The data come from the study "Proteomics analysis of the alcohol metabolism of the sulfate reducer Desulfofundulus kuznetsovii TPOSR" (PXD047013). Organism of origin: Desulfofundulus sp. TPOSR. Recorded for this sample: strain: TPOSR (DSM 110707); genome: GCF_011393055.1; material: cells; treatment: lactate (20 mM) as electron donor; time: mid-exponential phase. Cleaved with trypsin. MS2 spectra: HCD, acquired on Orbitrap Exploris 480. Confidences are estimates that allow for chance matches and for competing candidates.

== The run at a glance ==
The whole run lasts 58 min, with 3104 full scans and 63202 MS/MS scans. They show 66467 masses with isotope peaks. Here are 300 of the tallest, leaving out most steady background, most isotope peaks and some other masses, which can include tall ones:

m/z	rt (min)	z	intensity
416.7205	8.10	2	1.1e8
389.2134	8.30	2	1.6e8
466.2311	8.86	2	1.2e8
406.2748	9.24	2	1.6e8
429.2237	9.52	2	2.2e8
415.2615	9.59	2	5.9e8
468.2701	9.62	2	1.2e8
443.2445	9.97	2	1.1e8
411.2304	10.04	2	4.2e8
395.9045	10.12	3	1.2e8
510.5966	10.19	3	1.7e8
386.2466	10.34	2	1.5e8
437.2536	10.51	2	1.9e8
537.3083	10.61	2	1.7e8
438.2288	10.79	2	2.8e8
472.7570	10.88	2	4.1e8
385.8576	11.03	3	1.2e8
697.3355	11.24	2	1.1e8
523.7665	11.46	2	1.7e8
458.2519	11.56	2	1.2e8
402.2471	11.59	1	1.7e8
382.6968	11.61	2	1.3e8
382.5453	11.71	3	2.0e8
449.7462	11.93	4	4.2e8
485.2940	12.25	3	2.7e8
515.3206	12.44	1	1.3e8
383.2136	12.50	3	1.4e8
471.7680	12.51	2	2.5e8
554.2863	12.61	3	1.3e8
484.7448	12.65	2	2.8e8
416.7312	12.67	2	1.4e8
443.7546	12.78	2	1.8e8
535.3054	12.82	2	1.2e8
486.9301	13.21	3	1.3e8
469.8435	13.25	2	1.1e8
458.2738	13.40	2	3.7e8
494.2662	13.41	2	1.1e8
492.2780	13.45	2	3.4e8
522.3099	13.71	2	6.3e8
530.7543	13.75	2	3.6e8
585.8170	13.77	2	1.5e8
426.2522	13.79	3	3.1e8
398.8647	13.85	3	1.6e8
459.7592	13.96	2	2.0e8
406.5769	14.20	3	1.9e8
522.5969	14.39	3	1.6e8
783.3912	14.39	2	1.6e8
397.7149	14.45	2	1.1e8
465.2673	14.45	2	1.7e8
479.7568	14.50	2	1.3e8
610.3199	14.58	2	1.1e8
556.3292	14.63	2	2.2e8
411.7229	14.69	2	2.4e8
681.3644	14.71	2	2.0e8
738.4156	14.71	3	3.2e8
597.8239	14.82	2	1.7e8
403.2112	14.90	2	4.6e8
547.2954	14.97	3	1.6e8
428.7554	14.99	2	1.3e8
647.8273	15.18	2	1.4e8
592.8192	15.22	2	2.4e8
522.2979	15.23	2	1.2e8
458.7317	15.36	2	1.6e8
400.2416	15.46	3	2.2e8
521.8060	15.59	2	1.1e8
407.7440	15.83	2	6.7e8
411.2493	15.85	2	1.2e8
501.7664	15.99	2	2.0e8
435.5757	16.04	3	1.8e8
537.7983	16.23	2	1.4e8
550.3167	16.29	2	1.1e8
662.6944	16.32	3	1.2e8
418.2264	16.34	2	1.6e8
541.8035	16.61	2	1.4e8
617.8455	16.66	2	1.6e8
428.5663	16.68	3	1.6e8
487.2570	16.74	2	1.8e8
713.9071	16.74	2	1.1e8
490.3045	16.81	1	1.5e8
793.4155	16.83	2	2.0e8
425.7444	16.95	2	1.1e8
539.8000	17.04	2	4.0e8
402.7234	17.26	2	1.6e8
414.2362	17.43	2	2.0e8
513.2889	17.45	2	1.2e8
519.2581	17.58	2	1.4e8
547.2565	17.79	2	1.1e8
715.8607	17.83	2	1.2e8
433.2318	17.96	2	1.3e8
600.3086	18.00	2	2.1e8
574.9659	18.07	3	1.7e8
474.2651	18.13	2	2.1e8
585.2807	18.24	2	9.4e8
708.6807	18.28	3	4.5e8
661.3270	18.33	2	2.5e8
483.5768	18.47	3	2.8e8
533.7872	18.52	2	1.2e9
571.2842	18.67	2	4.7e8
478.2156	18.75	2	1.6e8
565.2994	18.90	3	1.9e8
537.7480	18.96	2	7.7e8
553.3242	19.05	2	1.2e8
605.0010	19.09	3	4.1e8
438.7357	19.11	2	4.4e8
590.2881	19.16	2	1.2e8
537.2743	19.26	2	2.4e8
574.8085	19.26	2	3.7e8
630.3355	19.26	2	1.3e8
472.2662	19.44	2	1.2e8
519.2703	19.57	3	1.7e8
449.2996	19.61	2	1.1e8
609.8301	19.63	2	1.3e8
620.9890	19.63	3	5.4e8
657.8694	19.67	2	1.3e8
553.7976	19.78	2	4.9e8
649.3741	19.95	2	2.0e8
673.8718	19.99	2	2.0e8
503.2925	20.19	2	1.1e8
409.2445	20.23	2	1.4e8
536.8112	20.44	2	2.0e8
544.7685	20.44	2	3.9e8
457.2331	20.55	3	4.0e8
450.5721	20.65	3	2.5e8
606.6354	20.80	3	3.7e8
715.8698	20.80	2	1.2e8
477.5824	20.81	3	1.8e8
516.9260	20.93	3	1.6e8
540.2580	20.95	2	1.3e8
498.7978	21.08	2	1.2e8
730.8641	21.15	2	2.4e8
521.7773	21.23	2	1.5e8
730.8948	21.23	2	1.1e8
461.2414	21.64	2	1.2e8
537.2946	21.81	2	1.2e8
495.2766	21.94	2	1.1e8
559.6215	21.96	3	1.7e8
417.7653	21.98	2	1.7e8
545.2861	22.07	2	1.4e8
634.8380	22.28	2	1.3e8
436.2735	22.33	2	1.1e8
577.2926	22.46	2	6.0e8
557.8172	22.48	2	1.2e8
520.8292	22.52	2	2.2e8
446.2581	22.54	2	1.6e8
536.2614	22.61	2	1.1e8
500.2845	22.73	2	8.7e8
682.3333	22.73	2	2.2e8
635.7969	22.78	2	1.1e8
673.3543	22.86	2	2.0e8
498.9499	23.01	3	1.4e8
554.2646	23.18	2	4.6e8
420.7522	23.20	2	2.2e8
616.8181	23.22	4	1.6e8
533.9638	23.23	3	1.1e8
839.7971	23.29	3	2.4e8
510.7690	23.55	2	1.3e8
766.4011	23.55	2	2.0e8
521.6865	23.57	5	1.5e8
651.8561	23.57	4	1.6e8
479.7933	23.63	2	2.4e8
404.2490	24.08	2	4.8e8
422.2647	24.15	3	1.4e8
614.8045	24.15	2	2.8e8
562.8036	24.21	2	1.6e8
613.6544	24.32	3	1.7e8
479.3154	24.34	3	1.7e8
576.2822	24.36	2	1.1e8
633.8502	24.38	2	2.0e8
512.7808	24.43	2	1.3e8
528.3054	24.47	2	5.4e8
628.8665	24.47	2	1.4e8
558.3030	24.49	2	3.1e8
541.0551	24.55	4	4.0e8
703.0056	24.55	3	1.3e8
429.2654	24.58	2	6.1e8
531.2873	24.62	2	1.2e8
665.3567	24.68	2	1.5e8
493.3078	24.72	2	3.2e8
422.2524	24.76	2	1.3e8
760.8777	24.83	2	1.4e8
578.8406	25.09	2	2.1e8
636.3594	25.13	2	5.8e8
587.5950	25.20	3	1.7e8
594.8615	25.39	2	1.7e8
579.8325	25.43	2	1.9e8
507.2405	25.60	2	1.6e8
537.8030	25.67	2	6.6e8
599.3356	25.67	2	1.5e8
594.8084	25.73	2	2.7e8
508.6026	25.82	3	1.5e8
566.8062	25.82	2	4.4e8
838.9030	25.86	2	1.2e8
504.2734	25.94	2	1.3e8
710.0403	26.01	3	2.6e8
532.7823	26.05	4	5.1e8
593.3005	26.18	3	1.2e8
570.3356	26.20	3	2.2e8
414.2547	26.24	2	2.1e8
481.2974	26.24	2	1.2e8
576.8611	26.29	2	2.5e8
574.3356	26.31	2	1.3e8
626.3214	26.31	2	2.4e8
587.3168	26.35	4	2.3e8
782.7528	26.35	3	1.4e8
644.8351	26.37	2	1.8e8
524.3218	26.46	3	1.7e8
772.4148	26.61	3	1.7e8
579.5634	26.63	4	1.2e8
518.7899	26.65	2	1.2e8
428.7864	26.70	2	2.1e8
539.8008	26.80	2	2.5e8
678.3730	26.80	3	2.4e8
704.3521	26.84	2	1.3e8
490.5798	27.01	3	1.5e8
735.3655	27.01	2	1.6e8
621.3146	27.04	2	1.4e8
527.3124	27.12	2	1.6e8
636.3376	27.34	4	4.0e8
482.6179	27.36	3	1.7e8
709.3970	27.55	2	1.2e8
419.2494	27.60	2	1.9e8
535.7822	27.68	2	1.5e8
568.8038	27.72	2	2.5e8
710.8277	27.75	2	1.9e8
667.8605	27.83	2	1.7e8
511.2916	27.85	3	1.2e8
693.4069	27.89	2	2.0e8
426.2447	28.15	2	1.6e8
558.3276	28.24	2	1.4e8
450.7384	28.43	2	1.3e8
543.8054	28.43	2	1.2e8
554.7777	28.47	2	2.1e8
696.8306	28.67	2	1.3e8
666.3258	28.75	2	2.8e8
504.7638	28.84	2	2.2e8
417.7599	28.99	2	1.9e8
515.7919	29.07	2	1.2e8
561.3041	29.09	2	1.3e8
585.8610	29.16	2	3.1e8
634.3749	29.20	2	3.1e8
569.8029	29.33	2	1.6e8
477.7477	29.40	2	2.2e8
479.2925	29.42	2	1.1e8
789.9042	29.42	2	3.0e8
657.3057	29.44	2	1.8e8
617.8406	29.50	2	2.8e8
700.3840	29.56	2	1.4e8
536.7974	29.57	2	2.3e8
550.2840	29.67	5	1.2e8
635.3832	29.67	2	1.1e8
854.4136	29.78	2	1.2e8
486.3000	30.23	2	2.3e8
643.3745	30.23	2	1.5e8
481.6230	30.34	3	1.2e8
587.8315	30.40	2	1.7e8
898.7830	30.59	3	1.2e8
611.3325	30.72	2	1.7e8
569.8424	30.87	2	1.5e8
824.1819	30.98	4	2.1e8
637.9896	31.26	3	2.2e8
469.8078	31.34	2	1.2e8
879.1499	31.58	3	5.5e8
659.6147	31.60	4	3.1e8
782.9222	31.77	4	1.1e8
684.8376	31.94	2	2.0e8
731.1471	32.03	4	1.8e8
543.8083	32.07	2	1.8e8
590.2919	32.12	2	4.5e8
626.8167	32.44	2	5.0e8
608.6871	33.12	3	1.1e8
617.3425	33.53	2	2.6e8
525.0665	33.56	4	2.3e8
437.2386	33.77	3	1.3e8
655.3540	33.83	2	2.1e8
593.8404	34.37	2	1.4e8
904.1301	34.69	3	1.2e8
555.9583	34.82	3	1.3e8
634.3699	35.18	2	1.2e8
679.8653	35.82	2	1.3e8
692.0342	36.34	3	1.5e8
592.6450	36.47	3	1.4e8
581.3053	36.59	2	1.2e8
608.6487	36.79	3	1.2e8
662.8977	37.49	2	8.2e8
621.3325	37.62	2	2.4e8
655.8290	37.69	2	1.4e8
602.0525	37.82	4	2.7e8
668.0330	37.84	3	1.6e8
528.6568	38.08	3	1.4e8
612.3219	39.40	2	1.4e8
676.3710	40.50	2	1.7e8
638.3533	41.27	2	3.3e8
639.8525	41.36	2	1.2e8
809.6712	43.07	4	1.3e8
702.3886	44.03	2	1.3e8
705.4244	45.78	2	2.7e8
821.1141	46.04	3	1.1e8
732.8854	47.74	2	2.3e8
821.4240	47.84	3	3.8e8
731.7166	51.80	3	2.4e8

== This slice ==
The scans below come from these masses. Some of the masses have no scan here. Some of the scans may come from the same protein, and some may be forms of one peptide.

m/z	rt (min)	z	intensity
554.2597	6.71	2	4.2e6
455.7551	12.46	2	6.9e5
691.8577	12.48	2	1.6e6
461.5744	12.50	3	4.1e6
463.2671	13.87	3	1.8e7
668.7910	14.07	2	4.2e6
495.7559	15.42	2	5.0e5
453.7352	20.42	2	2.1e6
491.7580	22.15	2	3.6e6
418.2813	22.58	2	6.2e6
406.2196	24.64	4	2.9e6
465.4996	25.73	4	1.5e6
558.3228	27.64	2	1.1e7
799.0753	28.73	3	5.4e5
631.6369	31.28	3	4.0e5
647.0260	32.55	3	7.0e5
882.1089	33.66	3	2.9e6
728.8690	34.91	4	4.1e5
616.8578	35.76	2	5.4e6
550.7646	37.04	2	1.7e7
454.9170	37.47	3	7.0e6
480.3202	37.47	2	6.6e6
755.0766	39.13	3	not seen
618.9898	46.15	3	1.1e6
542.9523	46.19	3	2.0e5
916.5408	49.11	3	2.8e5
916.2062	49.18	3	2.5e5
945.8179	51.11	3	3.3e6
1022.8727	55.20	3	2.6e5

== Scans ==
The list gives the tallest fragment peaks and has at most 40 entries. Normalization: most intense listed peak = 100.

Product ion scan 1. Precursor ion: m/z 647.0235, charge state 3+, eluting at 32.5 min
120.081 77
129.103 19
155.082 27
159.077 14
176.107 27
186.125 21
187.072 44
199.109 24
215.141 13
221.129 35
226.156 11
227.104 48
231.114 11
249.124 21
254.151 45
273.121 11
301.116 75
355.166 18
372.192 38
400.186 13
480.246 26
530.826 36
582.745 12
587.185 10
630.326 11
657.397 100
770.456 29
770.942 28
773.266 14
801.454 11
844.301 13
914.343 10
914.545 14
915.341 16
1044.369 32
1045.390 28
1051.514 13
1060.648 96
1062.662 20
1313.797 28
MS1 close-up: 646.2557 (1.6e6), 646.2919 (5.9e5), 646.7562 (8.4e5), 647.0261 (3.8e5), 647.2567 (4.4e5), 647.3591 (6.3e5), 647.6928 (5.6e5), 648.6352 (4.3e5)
Best match: GENVPEPGVPESFKVLIK (90%)
From: DNA-directed RNA polymerase subunit beta (rpoB, A0A1M6LZP6, Desulfofundulus thermosubterraneus)
Fragment annotation: Imm-F (120.08), y1-H2O (129.10), internal PG (155.08), a2 (159.08), b2 (187.07), internal PE-CO (199.11), internal PE (227.10), internal PGV (254.15), a3 (273.12), b3 (301.12), a4 (372.19), b4 (400.19), internal PEPGV (480.25), y9++ (530.83), y12++ (657.40), y14++ (770.46), y9 (1060.65), y12 (1313.80)

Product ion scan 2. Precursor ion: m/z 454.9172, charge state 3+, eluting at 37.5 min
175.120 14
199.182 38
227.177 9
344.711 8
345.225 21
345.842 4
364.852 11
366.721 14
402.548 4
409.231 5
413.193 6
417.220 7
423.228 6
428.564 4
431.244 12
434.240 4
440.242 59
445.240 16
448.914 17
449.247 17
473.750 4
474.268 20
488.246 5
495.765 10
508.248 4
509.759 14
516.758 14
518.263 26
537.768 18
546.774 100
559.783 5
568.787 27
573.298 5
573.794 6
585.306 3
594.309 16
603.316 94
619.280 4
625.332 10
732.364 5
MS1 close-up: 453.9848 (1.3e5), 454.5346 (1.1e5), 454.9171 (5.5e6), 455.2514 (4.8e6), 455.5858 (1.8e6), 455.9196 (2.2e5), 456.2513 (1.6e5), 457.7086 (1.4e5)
Best match: unknown

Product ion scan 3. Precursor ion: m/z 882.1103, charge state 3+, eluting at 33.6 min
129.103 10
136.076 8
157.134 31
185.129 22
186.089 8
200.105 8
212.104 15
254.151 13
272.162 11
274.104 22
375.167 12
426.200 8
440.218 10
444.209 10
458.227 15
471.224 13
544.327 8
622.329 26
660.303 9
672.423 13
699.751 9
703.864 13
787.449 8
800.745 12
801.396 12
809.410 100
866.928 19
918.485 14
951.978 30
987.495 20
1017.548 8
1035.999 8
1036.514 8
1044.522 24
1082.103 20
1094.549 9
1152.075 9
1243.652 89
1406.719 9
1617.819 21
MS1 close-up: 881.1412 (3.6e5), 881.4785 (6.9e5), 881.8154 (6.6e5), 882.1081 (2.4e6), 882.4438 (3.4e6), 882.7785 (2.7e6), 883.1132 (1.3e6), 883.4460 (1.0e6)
Best match: no confident match

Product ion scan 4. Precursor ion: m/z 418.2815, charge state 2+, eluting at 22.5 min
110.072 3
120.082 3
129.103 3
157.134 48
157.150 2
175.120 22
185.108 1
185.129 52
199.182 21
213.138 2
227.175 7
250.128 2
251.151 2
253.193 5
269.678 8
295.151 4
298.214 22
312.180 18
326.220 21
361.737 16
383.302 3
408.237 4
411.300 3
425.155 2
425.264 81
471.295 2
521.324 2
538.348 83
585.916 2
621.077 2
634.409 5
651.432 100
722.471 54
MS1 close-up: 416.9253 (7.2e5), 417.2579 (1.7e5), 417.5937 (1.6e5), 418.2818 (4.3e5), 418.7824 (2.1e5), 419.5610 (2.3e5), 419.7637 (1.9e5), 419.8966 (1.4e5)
Best match: LALILHR (99%)
From: RNA-binding protein YlmH, contains S4-like domain (SAMN02745219_00669, A0A1M6CGK4, Desulfofundulus thermosubterraneus)
Fragment annotation: Imm-H (110.07), a2 (157.13), y1 (175.12), b2 (185.13), internal LI-CO (199.18), internal LI (227.18), internal LH (251.15), y4++ (269.68), y2-NH3 (295.15), b3 (298.21), y2 (312.18), y5++ (326.22), y6++ (361.74), a4 (383.30), y3-NH3 (408.24), b4 (411.30), y3 (425.26), y4-NH3 (521.32), y4 (538.35), y5-NH3 (634.41), y5 (651.43), y6 (722.47)

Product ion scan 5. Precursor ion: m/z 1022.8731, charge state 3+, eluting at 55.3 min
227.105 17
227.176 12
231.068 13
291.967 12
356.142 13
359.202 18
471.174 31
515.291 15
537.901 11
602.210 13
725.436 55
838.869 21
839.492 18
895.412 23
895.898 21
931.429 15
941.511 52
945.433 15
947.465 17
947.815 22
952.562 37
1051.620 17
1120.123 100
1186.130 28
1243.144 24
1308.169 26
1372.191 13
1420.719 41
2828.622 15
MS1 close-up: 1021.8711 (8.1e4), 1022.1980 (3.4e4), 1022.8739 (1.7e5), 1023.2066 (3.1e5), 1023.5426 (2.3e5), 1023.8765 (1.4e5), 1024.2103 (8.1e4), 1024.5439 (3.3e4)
Best match: ILPEEDMPFLPDGTPVEIVLNPLGVPSR with a sodium ion in place of a proton (+21.982 Da); the site is not settled (40%)
From: DNA-directed RNA polymerase subunit beta (rpoB, A0A1M6LZP6, Desulfofundulus thermosubterraneus), if the peptide is right
Fragment annotation: internal PE (227.11), b2 (227.18), y3 (359.20), internal PEED (471.17), y5 (515.29), y7 (725.44), y18++ (941.51), y9 (952.56), y10 (1051.62), y21++ (1120.12), y23++ (1243.14), y25++ (1372.19), y26++ (1420.72)

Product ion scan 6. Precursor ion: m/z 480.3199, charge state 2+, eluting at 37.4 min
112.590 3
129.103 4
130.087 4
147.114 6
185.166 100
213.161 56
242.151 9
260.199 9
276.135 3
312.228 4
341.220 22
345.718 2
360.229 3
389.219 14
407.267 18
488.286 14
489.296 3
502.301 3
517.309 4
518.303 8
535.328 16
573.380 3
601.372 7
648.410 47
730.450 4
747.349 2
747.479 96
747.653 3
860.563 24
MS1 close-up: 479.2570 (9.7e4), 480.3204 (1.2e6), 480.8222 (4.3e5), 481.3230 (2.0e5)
Best match: VLVLQFIK (99%)
From: Cob(I)alamin adenosyltransferase (SAMN02745219_02116, A0A1M6HV51, Desulfofundulus thermosubterraneus)
Fragment annotation: y1-H2O (129.10), y1-NH3 (130.09), y1 (147.11), a2 (185.17), b2 (213.16), internal LQ (242.15), y2 (260.20), internal QF (276.14), b3 (312.23), internal VLQ (341.22), internal LQF (389.22), y3 (407.27), internal VLQF (488.29), internal LQFI (502.30), y4-NH3 (518.30), y4 (535.33), y5 (648.41), y6-NH3 (730.45), y6 (747.48), y7 (860.56)

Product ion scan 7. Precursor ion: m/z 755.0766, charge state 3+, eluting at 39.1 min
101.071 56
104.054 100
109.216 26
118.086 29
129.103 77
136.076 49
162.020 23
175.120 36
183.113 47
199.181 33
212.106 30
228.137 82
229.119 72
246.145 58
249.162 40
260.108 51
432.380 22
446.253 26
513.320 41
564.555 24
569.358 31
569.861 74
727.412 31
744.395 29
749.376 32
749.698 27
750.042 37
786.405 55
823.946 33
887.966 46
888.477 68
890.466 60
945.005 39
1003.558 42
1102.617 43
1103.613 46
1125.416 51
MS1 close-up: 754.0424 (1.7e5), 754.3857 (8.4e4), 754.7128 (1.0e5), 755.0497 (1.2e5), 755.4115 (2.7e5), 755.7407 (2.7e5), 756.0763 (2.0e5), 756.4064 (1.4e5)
Best match: no confident match

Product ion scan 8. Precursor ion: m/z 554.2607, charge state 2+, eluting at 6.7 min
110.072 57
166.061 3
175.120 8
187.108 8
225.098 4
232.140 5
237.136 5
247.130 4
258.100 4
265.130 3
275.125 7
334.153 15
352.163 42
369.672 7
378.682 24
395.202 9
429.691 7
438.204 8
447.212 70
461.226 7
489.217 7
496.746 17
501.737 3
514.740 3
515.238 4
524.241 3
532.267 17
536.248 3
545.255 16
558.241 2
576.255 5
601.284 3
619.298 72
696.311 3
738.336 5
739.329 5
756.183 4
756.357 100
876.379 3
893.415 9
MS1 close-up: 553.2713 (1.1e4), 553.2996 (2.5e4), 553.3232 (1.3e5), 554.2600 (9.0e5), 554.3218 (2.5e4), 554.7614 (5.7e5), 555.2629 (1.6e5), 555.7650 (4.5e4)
Best match: DVHHSHYGR (99%)
From: DNA-directed RNA polymerase subunit beta (rpoB, A0A1M6LZP6, Desulfofundulus thermosubterraneus)
Fragment annotation: Imm-H (110.07), y1 (175.12), a2 (187.11), internal HS (225.10), y2 (232.14), internal VH (237.14), internal HH-CO (247.13), internal HH (275.13), b3-H2O (334.15), b3 (352.16), y6-H2O++ (369.67), y6++ (378.68), y3 (395.20), b7-H2O++ (429.69), y7-H2O++ (438.20), y7++ (447.21), a4 (461.23), b4 (489.22), y8++ (496.75), y4-NH3 (515.24), y4 (532.27), precursor-H2O++ (545.26), b5-H2O (558.24), b5 (576.26), y5-H2O (601.28), y5 (619.30), y6-NH3 (739.33), y6 (756.36), b7 (876.38), y7 (893.42)

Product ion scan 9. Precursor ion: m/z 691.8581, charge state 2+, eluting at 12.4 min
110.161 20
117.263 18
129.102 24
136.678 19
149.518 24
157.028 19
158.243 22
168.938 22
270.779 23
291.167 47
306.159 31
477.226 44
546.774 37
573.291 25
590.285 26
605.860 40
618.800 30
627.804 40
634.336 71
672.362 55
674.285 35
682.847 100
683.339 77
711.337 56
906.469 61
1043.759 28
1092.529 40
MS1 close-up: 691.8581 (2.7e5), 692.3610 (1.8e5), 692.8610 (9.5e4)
Best match: DTSLRVPHGESGK (99%)
From: DNA-directed RNA polymerase subunit beta (rpoB, A0A1M6LZP6, Desulfofundulus thermosubterraneus)
Fragment annotation: y1-H2O (129.10), y3 (291.17), y5 (477.23), b10++ (546.77), b5 (573.29), b11++ (590.29), b12++ (618.80), y12++ (634.34), b6 (672.36), precursor-H2O++ (682.85), precursor-NH3++ (683.34), y7 (711.34), b8 (906.47), b10 (1092.53)

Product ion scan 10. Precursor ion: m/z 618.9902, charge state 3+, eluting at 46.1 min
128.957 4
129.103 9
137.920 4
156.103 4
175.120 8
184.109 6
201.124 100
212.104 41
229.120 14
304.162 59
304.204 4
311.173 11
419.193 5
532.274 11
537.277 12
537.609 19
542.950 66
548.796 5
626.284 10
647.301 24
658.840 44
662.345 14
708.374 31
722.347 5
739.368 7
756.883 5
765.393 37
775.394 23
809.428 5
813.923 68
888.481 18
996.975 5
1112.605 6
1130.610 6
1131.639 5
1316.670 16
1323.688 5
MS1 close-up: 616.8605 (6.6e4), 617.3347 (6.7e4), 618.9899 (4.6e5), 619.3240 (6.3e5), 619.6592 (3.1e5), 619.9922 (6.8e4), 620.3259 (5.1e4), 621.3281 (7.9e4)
Best match: DIPNVGEEILKDLDER (99%)
From: DNA-directed RNA polymerase subunit beta (rpoB, A0A1M6LZP6, Desulfofundulus thermosubterraneus)
Fragment annotation: y1 (175.12), internal PN-CO (184.11), a2 (201.12), internal PN (212.10), b2 (229.12), y2 (304.16), internal PNV (311.17), y3 (419.19), y4 (532.27), y14+++ (542.95), internal PNVGEE (626.28), y5 (647.30), y11++ (658.84), b12++ (662.35), y12++ (708.37), y13-NH3++ (756.88), y13++ (765.39), y6 (775.39), y14++ (813.92), y7 (888.48), y9-H2O (1112.61), y9 (1130.61), y11 (1316.67), b12 (1323.69)

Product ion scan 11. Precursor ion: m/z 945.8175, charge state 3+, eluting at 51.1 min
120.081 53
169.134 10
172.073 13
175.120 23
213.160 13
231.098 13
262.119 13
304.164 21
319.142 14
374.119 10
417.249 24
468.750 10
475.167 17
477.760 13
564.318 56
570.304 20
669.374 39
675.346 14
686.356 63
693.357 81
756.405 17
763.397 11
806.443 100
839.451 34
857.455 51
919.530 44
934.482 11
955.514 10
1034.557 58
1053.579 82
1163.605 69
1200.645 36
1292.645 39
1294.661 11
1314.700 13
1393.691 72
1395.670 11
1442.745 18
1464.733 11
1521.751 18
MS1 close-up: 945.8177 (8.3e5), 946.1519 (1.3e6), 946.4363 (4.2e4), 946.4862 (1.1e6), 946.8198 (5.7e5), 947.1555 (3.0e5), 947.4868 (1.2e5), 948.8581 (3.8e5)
Best match: no peptide assigned

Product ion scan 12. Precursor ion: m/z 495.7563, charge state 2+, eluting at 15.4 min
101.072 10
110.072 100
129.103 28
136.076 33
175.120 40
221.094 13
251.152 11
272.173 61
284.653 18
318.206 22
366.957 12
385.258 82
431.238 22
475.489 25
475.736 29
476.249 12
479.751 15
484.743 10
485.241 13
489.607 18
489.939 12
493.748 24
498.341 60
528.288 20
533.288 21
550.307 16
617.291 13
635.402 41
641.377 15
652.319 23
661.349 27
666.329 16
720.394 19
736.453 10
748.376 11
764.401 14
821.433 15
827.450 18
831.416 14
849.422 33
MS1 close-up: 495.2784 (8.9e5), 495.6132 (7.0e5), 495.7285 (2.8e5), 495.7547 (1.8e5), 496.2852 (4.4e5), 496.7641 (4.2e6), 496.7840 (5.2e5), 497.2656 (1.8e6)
Best match: YGELNAPAR (90%)
From: Cob(I)alamin adenosyltransferase (SAMN02745219_02116, A0A1M6HV51, Desulfofundulus thermosubterraneus)
Fragment annotation: Imm-Y (136.08), y1 (175.12), b2 (221.09), y5 (528.29), y6 (641.38), y8 (827.45)
Probable second peptide in the scan: RVYGGQSTHLPLR, charge 3, m/z 495.28; its peaks: y3 (385.26), y4 (498.34), b5 (533.29), y5 (635.40), b6 (661.35), y6 (736.45), b7 (748.38), b8 (849.42)

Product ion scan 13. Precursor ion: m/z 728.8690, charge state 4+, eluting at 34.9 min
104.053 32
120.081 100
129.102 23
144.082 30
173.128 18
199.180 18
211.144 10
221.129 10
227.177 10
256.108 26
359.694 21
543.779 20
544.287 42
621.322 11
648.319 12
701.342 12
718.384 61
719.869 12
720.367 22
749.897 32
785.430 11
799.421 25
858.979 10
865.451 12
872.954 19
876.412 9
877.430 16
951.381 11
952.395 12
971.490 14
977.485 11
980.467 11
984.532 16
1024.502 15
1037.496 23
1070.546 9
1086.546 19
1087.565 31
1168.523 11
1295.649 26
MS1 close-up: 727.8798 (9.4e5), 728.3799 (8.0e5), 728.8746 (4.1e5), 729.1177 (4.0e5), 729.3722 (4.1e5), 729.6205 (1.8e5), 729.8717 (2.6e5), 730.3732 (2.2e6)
Best match: LINKETGEVKEQEVFMGDFPLMTEK (90%)
From: DNA-directed RNA polymerase subunit beta (rpoB, A0A1M6LZP6, Desulfofundulus thermosubterraneus)
Fragment annotation: Imm-M (104.05), Imm-F (120.08), y1-H2O (129.10), a2 (199.18), internal PL (211.14), b2 (227.18), y6++ (359.69), y5 (621.32), y6-NH3 (701.34), y6 (718.38), b13++ (749.90), b14++ (799.42), y7 (865.45), b15++ (872.95), precursor+++ (971.49), y8 (980.47), b9 (984.53), b18++ (1024.50), y9 (1037.50), y10 (1168.52)

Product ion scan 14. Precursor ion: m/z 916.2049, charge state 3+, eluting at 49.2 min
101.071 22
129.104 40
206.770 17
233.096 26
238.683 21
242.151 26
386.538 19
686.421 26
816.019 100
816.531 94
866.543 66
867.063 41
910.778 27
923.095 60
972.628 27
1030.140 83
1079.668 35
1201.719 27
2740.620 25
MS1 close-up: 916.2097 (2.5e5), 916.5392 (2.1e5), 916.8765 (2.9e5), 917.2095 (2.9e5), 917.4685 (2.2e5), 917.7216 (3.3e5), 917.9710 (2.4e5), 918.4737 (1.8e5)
Best match: MTIQDVDVITPQVLINIRPVVAAIK (90%)
From: DNA-directed RNA polymerase subunit beta (rpoB, A0A1M6LZP6, Desulfofundulus thermosubterraneus)
Fragment annotation: Imm-Q (101.07), y1-H2O (129.10), b2 (233.10), internal IQ (242.15), y15++ (816.02), y16++ (866.54), y17++ (923.10), y18++ (972.63), y19++ (1030.14), y20++ (1079.67)

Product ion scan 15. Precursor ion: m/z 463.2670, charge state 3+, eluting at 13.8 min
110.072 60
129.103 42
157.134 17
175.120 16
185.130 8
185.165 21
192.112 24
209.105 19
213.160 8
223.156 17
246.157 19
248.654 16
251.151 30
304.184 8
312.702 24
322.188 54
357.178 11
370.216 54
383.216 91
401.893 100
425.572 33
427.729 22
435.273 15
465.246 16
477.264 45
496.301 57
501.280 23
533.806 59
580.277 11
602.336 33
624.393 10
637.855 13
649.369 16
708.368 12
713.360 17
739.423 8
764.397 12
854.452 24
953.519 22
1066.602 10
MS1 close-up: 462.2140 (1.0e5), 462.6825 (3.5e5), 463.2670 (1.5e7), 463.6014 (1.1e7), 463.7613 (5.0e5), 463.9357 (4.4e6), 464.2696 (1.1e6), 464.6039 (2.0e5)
Best match: LAHLVDDKIHAR (99%)
From: DNA-directed RNA polymerase subunit beta (rpoB, A0A1M6LZP6, Desulfofundulus thermosubterraneus)
Fragment annotation: Imm-H (110.07), a2 (157.13), y1 (175.12), b2 (185.13), internal LV-CO (185.17), y3++ (192.11), internal AH (209.11), internal LV (213.16), internal HL-CO (223.16), y2 (246.16), y4++ (248.65), internal HL (251.15), y5++ (312.70), b3 (322.19), y6++ (370.22), y3 (383.22), y10+++ (401.89), y11+++ (425.57), y7++ (427.73), b4 (435.27), internal HLVD (465.25), y8++ (477.26), y4 (496.30), y9++ (533.81), y10++ (602.34), y5 (624.39), y11++ (637.86), b6 (649.37), y6 (739.42), b7 (764.40), y7 (854.45), y8 (953.52), y9 (1066.60)

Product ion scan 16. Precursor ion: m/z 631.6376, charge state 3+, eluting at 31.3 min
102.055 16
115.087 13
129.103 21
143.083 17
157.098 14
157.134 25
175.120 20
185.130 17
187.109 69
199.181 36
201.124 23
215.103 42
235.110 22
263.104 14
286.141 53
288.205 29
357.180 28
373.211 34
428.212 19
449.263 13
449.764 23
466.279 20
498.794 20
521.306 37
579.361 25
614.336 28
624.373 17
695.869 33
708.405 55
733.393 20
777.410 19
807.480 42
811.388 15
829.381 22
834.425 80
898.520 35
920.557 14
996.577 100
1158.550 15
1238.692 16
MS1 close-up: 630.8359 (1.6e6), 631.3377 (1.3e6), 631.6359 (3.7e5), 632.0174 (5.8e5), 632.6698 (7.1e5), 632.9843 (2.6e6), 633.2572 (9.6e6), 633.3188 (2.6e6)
Best match: DNT[Dehydrated]DSEEEALVEIYKR (15%) or DNTD[Dehydrated]SEEEALVEIYKR (10%) or D[Dehydrated]NTDSEEEALVEIYKR (10%)
Same sequence; the site is what is uncertain.
From: DNA-directed RNA polymerase subunit beta (rpoB, A0A1M6LZP6, Desulfofundulus thermosubterraneus), if the peptide is right
Fragment annotation for the leading candidate: Imm-E (102.06), y1 (175.12), y3 (466.28), y4 (579.36), y5 (708.41), y12++ (733.39), y6 (807.48), y7 (920.56)

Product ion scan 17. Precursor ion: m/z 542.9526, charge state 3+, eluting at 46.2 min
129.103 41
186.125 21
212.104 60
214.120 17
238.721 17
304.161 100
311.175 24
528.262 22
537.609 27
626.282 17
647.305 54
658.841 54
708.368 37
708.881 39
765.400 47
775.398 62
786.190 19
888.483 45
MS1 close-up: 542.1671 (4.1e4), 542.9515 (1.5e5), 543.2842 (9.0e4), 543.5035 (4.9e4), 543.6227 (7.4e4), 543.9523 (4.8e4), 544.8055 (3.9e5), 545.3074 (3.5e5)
Compared with scan 10, this peptide measures about 228.11 Da lighter. The peaks in common include that scan's y2, y5, y6, y7, y11++, y12++ and y13++.
Best match: PNVGEEILKDLDER (99%)
From: DNA-directed RNA polymerase subunit beta (rpoB, A0A1M6LZP6, Desulfofundulus thermosubterraneus)
Fragment annotation: internal NV-CO (186.13), b2 (212.10), internal NV (214.12), y2 (304.16), b3 (311.18), b6 (626.28), y5 (647.31), y11++ (658.84), y12++ (708.37), y13++ (765.40), y6 (775.40), y7 (888.48)

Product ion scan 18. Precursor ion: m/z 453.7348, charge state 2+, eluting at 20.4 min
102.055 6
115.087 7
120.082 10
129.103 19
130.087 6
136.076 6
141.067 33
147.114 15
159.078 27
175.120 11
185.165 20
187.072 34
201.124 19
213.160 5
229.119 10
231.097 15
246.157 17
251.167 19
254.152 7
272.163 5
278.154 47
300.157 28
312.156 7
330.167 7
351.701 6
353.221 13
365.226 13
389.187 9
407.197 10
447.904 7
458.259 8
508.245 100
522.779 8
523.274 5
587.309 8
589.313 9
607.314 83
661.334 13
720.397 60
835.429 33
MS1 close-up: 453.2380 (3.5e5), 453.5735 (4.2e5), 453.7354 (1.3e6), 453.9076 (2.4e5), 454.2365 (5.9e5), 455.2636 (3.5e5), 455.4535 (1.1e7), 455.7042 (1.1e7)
Best match: ADLVTEMK (99%)
From: Cob(I)alamin adenosyltransferase (SAMN02745219_02116, A0A1M6HV51, Desulfofundulus thermosubterraneus)
Fragment annotation: Imm-E (102.06), y1-H2O (129.10), y1-NH3 (130.09), y1 (147.11), a2 (159.08), internal LV-CO (185.17), b2 (187.07), internal VT (201.12), internal LV (213.16), internal DL (229.12), internal TE (231.10), a3 (272.16), y2 (278.15), b3 (300.16), internal VTE-H2O (312.16), internal VTE (330.17), y6-H2O++ (351.70), y3-H2O (389.19), y3 (407.20), y4 (508.25), y5 (607.31), y6 (720.40), y7 (835.43)

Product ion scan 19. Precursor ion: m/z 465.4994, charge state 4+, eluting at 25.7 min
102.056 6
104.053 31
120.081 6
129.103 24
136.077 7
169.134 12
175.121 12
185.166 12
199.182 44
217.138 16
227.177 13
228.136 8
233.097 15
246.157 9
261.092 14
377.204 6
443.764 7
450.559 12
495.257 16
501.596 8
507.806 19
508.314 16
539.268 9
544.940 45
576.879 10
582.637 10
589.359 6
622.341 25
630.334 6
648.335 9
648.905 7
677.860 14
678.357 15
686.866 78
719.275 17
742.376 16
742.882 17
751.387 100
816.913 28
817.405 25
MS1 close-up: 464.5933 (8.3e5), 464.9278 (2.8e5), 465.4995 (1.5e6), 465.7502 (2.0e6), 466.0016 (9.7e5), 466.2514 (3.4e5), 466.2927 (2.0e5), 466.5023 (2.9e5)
Best match: LLMEENDKLREELAR (98%)
From: Regulator of replication initiation timing (SAMN02745219_02109, A0A1M6HV26, Desulfofundulus thermosubterraneus)
Fragment annotation: Imm-E (102.06), Imm-M (104.05), y1 (175.12), a2 (199.18), b2 (227.18), internal ME-CO (233.10), y2 (246.16), internal ME (261.09), y7++ (443.76), y8++ (507.81), y13+++ (544.94), y14+++ (582.64), y10++ (622.34), y11-H2O++ (677.86), y11-NH3++ (678.36), y11++ (686.87), y12-H2O++ (742.38), y12-NH3++ (742.88), y12++ (751.39), y13++ (816.91)

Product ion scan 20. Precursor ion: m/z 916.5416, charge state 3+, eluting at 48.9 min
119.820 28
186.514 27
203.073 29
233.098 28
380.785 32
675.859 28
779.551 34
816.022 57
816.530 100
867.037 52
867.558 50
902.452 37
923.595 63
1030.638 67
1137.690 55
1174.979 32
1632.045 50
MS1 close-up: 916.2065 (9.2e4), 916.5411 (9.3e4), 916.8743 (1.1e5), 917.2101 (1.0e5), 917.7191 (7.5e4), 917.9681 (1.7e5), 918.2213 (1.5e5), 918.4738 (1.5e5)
Relative to scan 14, the neutral mass is about 1.01 Da heavier. The peaks in common include scan 14's b2. Moved by the same mass, divided by the ion's charge: that scan's y15++ to 816.53, y16++ to 867.04, y17++ to 923.60, y19++ to 1030.64.
Best match: MTIQDVDVITPQVLIN[Deamidated]IRPVVAAIK (55%) or MTIQDVDVITPQ[Deamidated]VLINIRPVVAAIK (30%)
Same sequence; the site is what is uncertain.
From: DNA-directed RNA polymerase subunit beta (rpoB, A0A1M6LZP6, Desulfofundulus thermosubterraneus)
Fragment annotation for the leading candidate: b2 (233.10), y15++ (816.53), y16++ (867.04), b8 (902.45), y17++ (923.60), y19++ (1030.64), y21++ (1137.69), y15 (1632.05)

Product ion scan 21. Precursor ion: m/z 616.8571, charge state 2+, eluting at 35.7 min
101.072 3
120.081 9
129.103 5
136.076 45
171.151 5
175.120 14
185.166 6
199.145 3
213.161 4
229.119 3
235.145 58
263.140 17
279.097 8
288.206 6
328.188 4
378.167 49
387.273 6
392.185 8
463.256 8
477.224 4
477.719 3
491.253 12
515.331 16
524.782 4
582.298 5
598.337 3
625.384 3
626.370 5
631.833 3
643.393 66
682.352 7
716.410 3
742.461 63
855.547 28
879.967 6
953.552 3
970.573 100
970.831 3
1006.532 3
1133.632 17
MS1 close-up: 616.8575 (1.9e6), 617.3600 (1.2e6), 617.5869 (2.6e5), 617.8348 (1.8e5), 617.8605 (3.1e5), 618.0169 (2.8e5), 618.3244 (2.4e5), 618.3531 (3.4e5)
Best match: VYDLVQQVLR (99%)
From: RNA-binding protein YlmH, contains S4-like domain (SAMN02745219_00669, A0A1M6CGK4, Desulfofundulus thermosubterraneus)
Fragment annotation: Imm-Q (101.07), Imm-Y (136.08), y1 (175.12), internal LV-CO (185.17), internal LV (213.16), internal DL (229.12), a2 (235.15), b2 (263.14), internal YD (279.10), y2 (288.21), internal DLV (328.19), b3 (378.17), y3 (387.27), internal YDL (392.19), a4 (463.26), b4 (491.25), y4 (515.33), y5-NH3 (626.37), y5 (643.39), y6 (742.46), y7 (855.55), y8-NH3 (953.55), y8 (970.57), y9 (1133.63)

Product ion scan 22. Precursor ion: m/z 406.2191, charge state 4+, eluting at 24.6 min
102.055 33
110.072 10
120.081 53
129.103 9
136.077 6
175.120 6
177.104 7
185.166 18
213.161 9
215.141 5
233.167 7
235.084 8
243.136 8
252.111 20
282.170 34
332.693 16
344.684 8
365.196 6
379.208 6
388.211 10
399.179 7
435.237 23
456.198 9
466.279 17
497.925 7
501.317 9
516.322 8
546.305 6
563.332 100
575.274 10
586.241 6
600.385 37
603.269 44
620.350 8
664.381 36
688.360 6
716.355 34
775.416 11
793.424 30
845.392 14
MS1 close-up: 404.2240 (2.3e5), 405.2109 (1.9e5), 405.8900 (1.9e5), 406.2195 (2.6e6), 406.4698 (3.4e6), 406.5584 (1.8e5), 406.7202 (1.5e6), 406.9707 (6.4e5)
Best match: INHFGFIETPYRK (99%)
From: DNA-directed RNA polymerase subunit beta (rpoB, A0A1M6LZP6, Desulfofundulus thermosubterraneus)
Fragment annotation: Imm-E (102.06), Imm-H (110.07), Imm-F (120.08), y1-H2O (129.10), Imm-Y (136.08), internal IE-CO (215.14), internal IE (243.14), internal NH (252.11), y4++ (282.17), y5++ (332.69), b3 (365.20), y6-H2O++ (388.21), internal NHF (399.18), internal NHFG (456.20), y3 (466.28), y4-NH3 (546.31), y4 (563.33), y5 (664.38), a6 (688.36), b6 (716.36), y6-H2O (775.42), y6 (793.42)

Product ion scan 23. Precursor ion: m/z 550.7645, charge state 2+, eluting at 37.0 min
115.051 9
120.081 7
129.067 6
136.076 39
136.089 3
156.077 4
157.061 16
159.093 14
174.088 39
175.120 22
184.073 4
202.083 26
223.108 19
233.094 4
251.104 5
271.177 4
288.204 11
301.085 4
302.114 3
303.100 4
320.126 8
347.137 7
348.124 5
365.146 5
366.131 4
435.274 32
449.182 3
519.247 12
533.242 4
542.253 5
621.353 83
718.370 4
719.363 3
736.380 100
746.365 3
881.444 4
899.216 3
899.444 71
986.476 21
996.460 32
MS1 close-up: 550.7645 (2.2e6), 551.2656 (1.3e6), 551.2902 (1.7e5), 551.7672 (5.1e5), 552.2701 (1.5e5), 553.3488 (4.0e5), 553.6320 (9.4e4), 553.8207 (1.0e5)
Best match: NSYDWFLR (99%)
From: DNA-directed RNA polymerase subunit beta (rpoB, A0A1M6LZP6, Desulfofundulus thermosubterraneus)
Fragment annotation: Imm-F (120.08), Imm-Y (136.08), Imm-W (159.09), a2 (174.09), y1 (175.12), b2-H2O (184.07), b2 (202.08), internal SY-CO (223.11), internal SY-H2O (233.09), internal SY (251.10), y2-NH3 (271.18), y2 (288.20), internal DW (302.11), b3-H2O (347.14), b3-NH3 (348.12), b3 (365.15), internal SYD (366.13), y3 (435.27), internal DWF (449.18), precursor-NH3++ (542.25), y4 (621.35), y5-H2O (718.37), y5 (736.38), y6 (899.44), y7 (986.48)

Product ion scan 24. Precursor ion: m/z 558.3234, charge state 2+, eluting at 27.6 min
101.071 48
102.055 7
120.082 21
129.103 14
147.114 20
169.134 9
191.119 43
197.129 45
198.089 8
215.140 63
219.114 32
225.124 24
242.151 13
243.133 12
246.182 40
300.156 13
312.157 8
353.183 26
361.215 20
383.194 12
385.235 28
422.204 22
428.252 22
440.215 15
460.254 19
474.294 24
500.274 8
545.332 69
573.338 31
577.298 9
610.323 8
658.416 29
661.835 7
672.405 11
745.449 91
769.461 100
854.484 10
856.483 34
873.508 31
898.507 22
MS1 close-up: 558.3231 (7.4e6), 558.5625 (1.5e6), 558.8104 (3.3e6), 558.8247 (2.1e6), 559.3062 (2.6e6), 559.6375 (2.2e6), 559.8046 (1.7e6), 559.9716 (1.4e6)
Best match: ELQSLALDVK (99%)
From: DNA-directed RNA polymerase subunit beta (rpoB, A0A1M6LZP6, Desulfofundulus thermosubterraneus)
Fragment annotation: Imm-Q (101.07), a1 (102.06), y1-H2O (129.10), y1 (147.11), a2 (215.14), b2-H2O (225.12), internal LQ (242.15), b2 (243.13), y2 (246.18), internal ALD (300.16), b3-H2O (353.18), y8-H2O++ (428.25), b4-H2O (440.22), y4 (474.29), y5 (545.33), y6 (658.42), y7 (745.45), y8-NH3 (856.48), y8 (873.51)

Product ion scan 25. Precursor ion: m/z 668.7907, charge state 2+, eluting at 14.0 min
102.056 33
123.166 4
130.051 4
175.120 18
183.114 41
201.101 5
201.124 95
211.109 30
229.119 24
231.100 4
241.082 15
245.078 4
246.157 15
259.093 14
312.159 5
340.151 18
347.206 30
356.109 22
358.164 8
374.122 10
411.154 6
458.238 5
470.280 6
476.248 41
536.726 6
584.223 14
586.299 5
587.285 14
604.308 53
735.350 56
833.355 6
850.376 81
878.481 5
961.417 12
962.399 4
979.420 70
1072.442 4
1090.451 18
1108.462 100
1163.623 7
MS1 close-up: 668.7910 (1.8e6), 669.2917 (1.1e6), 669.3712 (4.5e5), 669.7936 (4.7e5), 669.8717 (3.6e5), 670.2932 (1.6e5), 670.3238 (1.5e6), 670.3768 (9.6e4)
Best match: EVEEDMQETAR (99%)
From: DNA-directed RNA polymerase subunit beta (rpoB, A0A1M6LZP6, Desulfofundulus thermosubterraneus)
Fragment annotation: a1 (102.06), y1 (175.12), a2 (201.12), b2-H2O (211.11), b2 (229.12), internal ET (231.10), internal EE-H2O (241.08), internal ED (245.08), y2 (246.16), internal EE (259.09), b3-H2O (340.15), y3 (347.21), internal EED-H2O (356.11), b3 (358.16), internal EED (374.12), y4-H2O (458.24), y4 (476.25), b5-H2O (584.22), y5-H2O (586.30), y5-NH3 (587.29), y5 (604.31), y6 (735.35), y7-NH3 (833.36), y7 (850.38), y8-H2O (961.42), y8-NH3 (962.40), y8 (979.42), y9-H2O (1090.45), y9 (1108.46)

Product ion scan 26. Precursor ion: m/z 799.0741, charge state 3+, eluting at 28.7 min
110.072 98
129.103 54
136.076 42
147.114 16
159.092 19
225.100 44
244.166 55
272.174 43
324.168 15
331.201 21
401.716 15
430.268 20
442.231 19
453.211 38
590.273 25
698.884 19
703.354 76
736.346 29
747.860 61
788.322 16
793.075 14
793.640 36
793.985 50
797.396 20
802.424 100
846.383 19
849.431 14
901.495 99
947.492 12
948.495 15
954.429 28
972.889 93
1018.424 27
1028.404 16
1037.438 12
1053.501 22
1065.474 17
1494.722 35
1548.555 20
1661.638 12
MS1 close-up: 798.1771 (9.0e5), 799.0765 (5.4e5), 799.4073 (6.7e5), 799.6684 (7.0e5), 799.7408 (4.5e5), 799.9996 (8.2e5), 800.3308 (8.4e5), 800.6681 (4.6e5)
Best match: HGH[Oxidation]EILVVPTDKVDYMDVSPK (35%) or H[Oxidation]GHEILVVPTDKVDYMDVSPK (35%)
Same sequence; the site is what is uncertain.
From: DNA-directed RNA polymerase subunit beta (rpoB, A0A1M6LZP6, Desulfofundulus thermosubterraneus), if the peptide is right
Fragment annotation for the leading candidate: Imm-H (110.07), y1-H2O (129.10), Imm-Y (136.08), y1 (147.11), y2 (244.17), y3 (331.20), b7++ (401.72), y4 (430.27), internal PTDK (442.23), internal GH[Oxidation]EI (453.21), b5 (590.27), b6 (703.35), y13++ (747.86), precursor-H2O+++ (793.08), y14++ (797.40), b7 (802.42), b8 (901.50), y8 (954.43), y9 (1053.50), y13 (1494.72)

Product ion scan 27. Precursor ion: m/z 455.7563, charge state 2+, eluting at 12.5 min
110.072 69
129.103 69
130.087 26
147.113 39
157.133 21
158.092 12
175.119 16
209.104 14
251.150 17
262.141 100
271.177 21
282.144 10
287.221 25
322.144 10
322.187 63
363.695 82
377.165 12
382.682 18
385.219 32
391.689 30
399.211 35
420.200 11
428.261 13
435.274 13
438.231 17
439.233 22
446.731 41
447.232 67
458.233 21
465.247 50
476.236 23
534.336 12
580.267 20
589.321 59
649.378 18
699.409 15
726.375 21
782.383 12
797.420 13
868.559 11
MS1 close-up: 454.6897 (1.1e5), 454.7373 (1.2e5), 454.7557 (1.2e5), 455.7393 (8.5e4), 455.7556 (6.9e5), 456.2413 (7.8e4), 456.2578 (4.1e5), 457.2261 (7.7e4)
Against scan 15, the neutral mass is about 477.28 Da lighter. Shared peaks include that scan's b3, b4 and b6. Shifted by that mass: that scan's y5 to 147.11 (y1 here), y6 to 262.14 (y2 here), y7 to 377.17 (y3 here), y8 to 476.24 (y4 here), y9 to 589.32 (y5 here).
Best match: LAHLVDDK (99%)
From: DNA-directed RNA polymerase subunit beta (rpoB, A0A1M6LZP6, Desulfofundulus thermosubterraneus)
Fragment annotation: Imm-H (110.07), y1-H2O (129.10), y1-NH3 (130.09), y1 (147.11), a2 (157.13), internal AH (209.10), internal HL (251.15), y2 (262.14), b3 (322.19), y6++ (363.70), y3 (377.17), y7++ (399.21), b4 (435.27), precursor-NH3++ (447.23), y4-H2O (458.23), internal HLVD (465.25), y4 (476.24), b5 (534.34), y5 (589.32), b6 (649.38), y6 (726.38), y7 (797.42)

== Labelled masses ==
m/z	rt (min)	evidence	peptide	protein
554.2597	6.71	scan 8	DVHHSHYGR	rpoB
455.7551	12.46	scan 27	LAHLVDDK	rpoB
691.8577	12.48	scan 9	DTSLRVPHGESGK	rpoB
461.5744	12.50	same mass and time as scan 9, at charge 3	DTSLRVPHGESGK	rpoB
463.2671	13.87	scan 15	LAHLVDDKIHAR	rpoB
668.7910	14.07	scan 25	EVEEDMQETAR	rpoB
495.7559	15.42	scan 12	YGELNAPAR	Cob(I)alamin adenosyltransferase (A0A1M6HV51)
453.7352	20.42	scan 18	ADLVTEMK	Cob(I)alamin adenosyltransferase (A0A1M6HV51)
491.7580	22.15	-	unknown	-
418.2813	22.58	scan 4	LALILHR	RNA-binding protein YlmH, contains S4-like domain (A0A1M6CGK4)
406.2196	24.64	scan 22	INHFGFIETPYRK	rpoB
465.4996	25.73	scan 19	LLMEENDKLREELAR	Regulator of replication initiation timing (A0A1M6HV26)
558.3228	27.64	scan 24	ELQSLALDVK	rpoB
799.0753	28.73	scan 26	HGH[Oxidation]EILVVPTDKVDYMDVSPK (only a guess)	rpoB, if the peptide is right
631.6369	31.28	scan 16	DNT[Dehydrated]DSEEEALVEIYKR (only a guess)	rpoB, if the peptide is right
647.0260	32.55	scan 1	GENVPEPGVPESFKVLIK	rpoB
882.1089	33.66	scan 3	unknown	-
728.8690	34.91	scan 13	LINKETGEVKEQEVFMGDFPLMTEK	rpoB
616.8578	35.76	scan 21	VYDLVQQVLR	RNA-binding protein YlmH, contains S4-like domain (A0A1M6CGK4)
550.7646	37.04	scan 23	NSYDWFLR	rpoB
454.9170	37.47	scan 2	unknown	-
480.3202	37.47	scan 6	VLVLQFIK	Cob(I)alamin adenosyltransferase (A0A1M6HV51)
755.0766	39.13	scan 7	unknown	-
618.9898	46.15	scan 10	DIPNVGEEILKDLDER	rpoB
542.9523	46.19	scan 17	PNVGEEILKDLDER	rpoB
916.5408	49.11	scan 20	MTIQDVDVITPQVLIN[Deamidated]IRPVVAAIK (site uncertain)	rpoB
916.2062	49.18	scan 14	MTIQDVDVITPQVLINIRPVVAAIK	rpoB
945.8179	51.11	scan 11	unknown	-
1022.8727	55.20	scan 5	ILPEEDMPFLPDGTPVEIVLNPLGVPSR + a sodium ion in place of a proton (+21.982 Da) (site open) (only a guess)	rpoB, if the peptide is right

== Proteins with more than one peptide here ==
- Scans 1, 8, 9, 10, 13, 14, 15, 17, 20, 22, 23, 24, 25 and 27: 13 peptides of DNA-directed RNA polymerase subunit beta (rpoB, A0A1M6LZP6, Desulfofundulus thermosubterraneus). These scans cover residues 32-39, 95-119, 371-395, 441-449, 473-485, 740-755, 802-814, 968-979, 1044-1071 and 1084-1094 of its 1151 residues. Scans 5, 16 and 26 may belong here too.
- Scans 4 and 21: 2 peptides of RNA-binding protein YlmH, contains S4-like domain (SAMN02745219_00669, A0A1M6CGK4, Desulfofundulus thermosubterraneus). These scans cover residues 5-14 and 236-242 of its 244 residues.
- Scans 6, 12 and 18: 3 peptides of Cob(I)alamin adenosyltransferase (SAMN02745219_02116, A0A1M6HV51, Desulfofundulus thermosubterraneus). These scans cover residues 36-43, 48-56 and 152-159 of its 177 residues.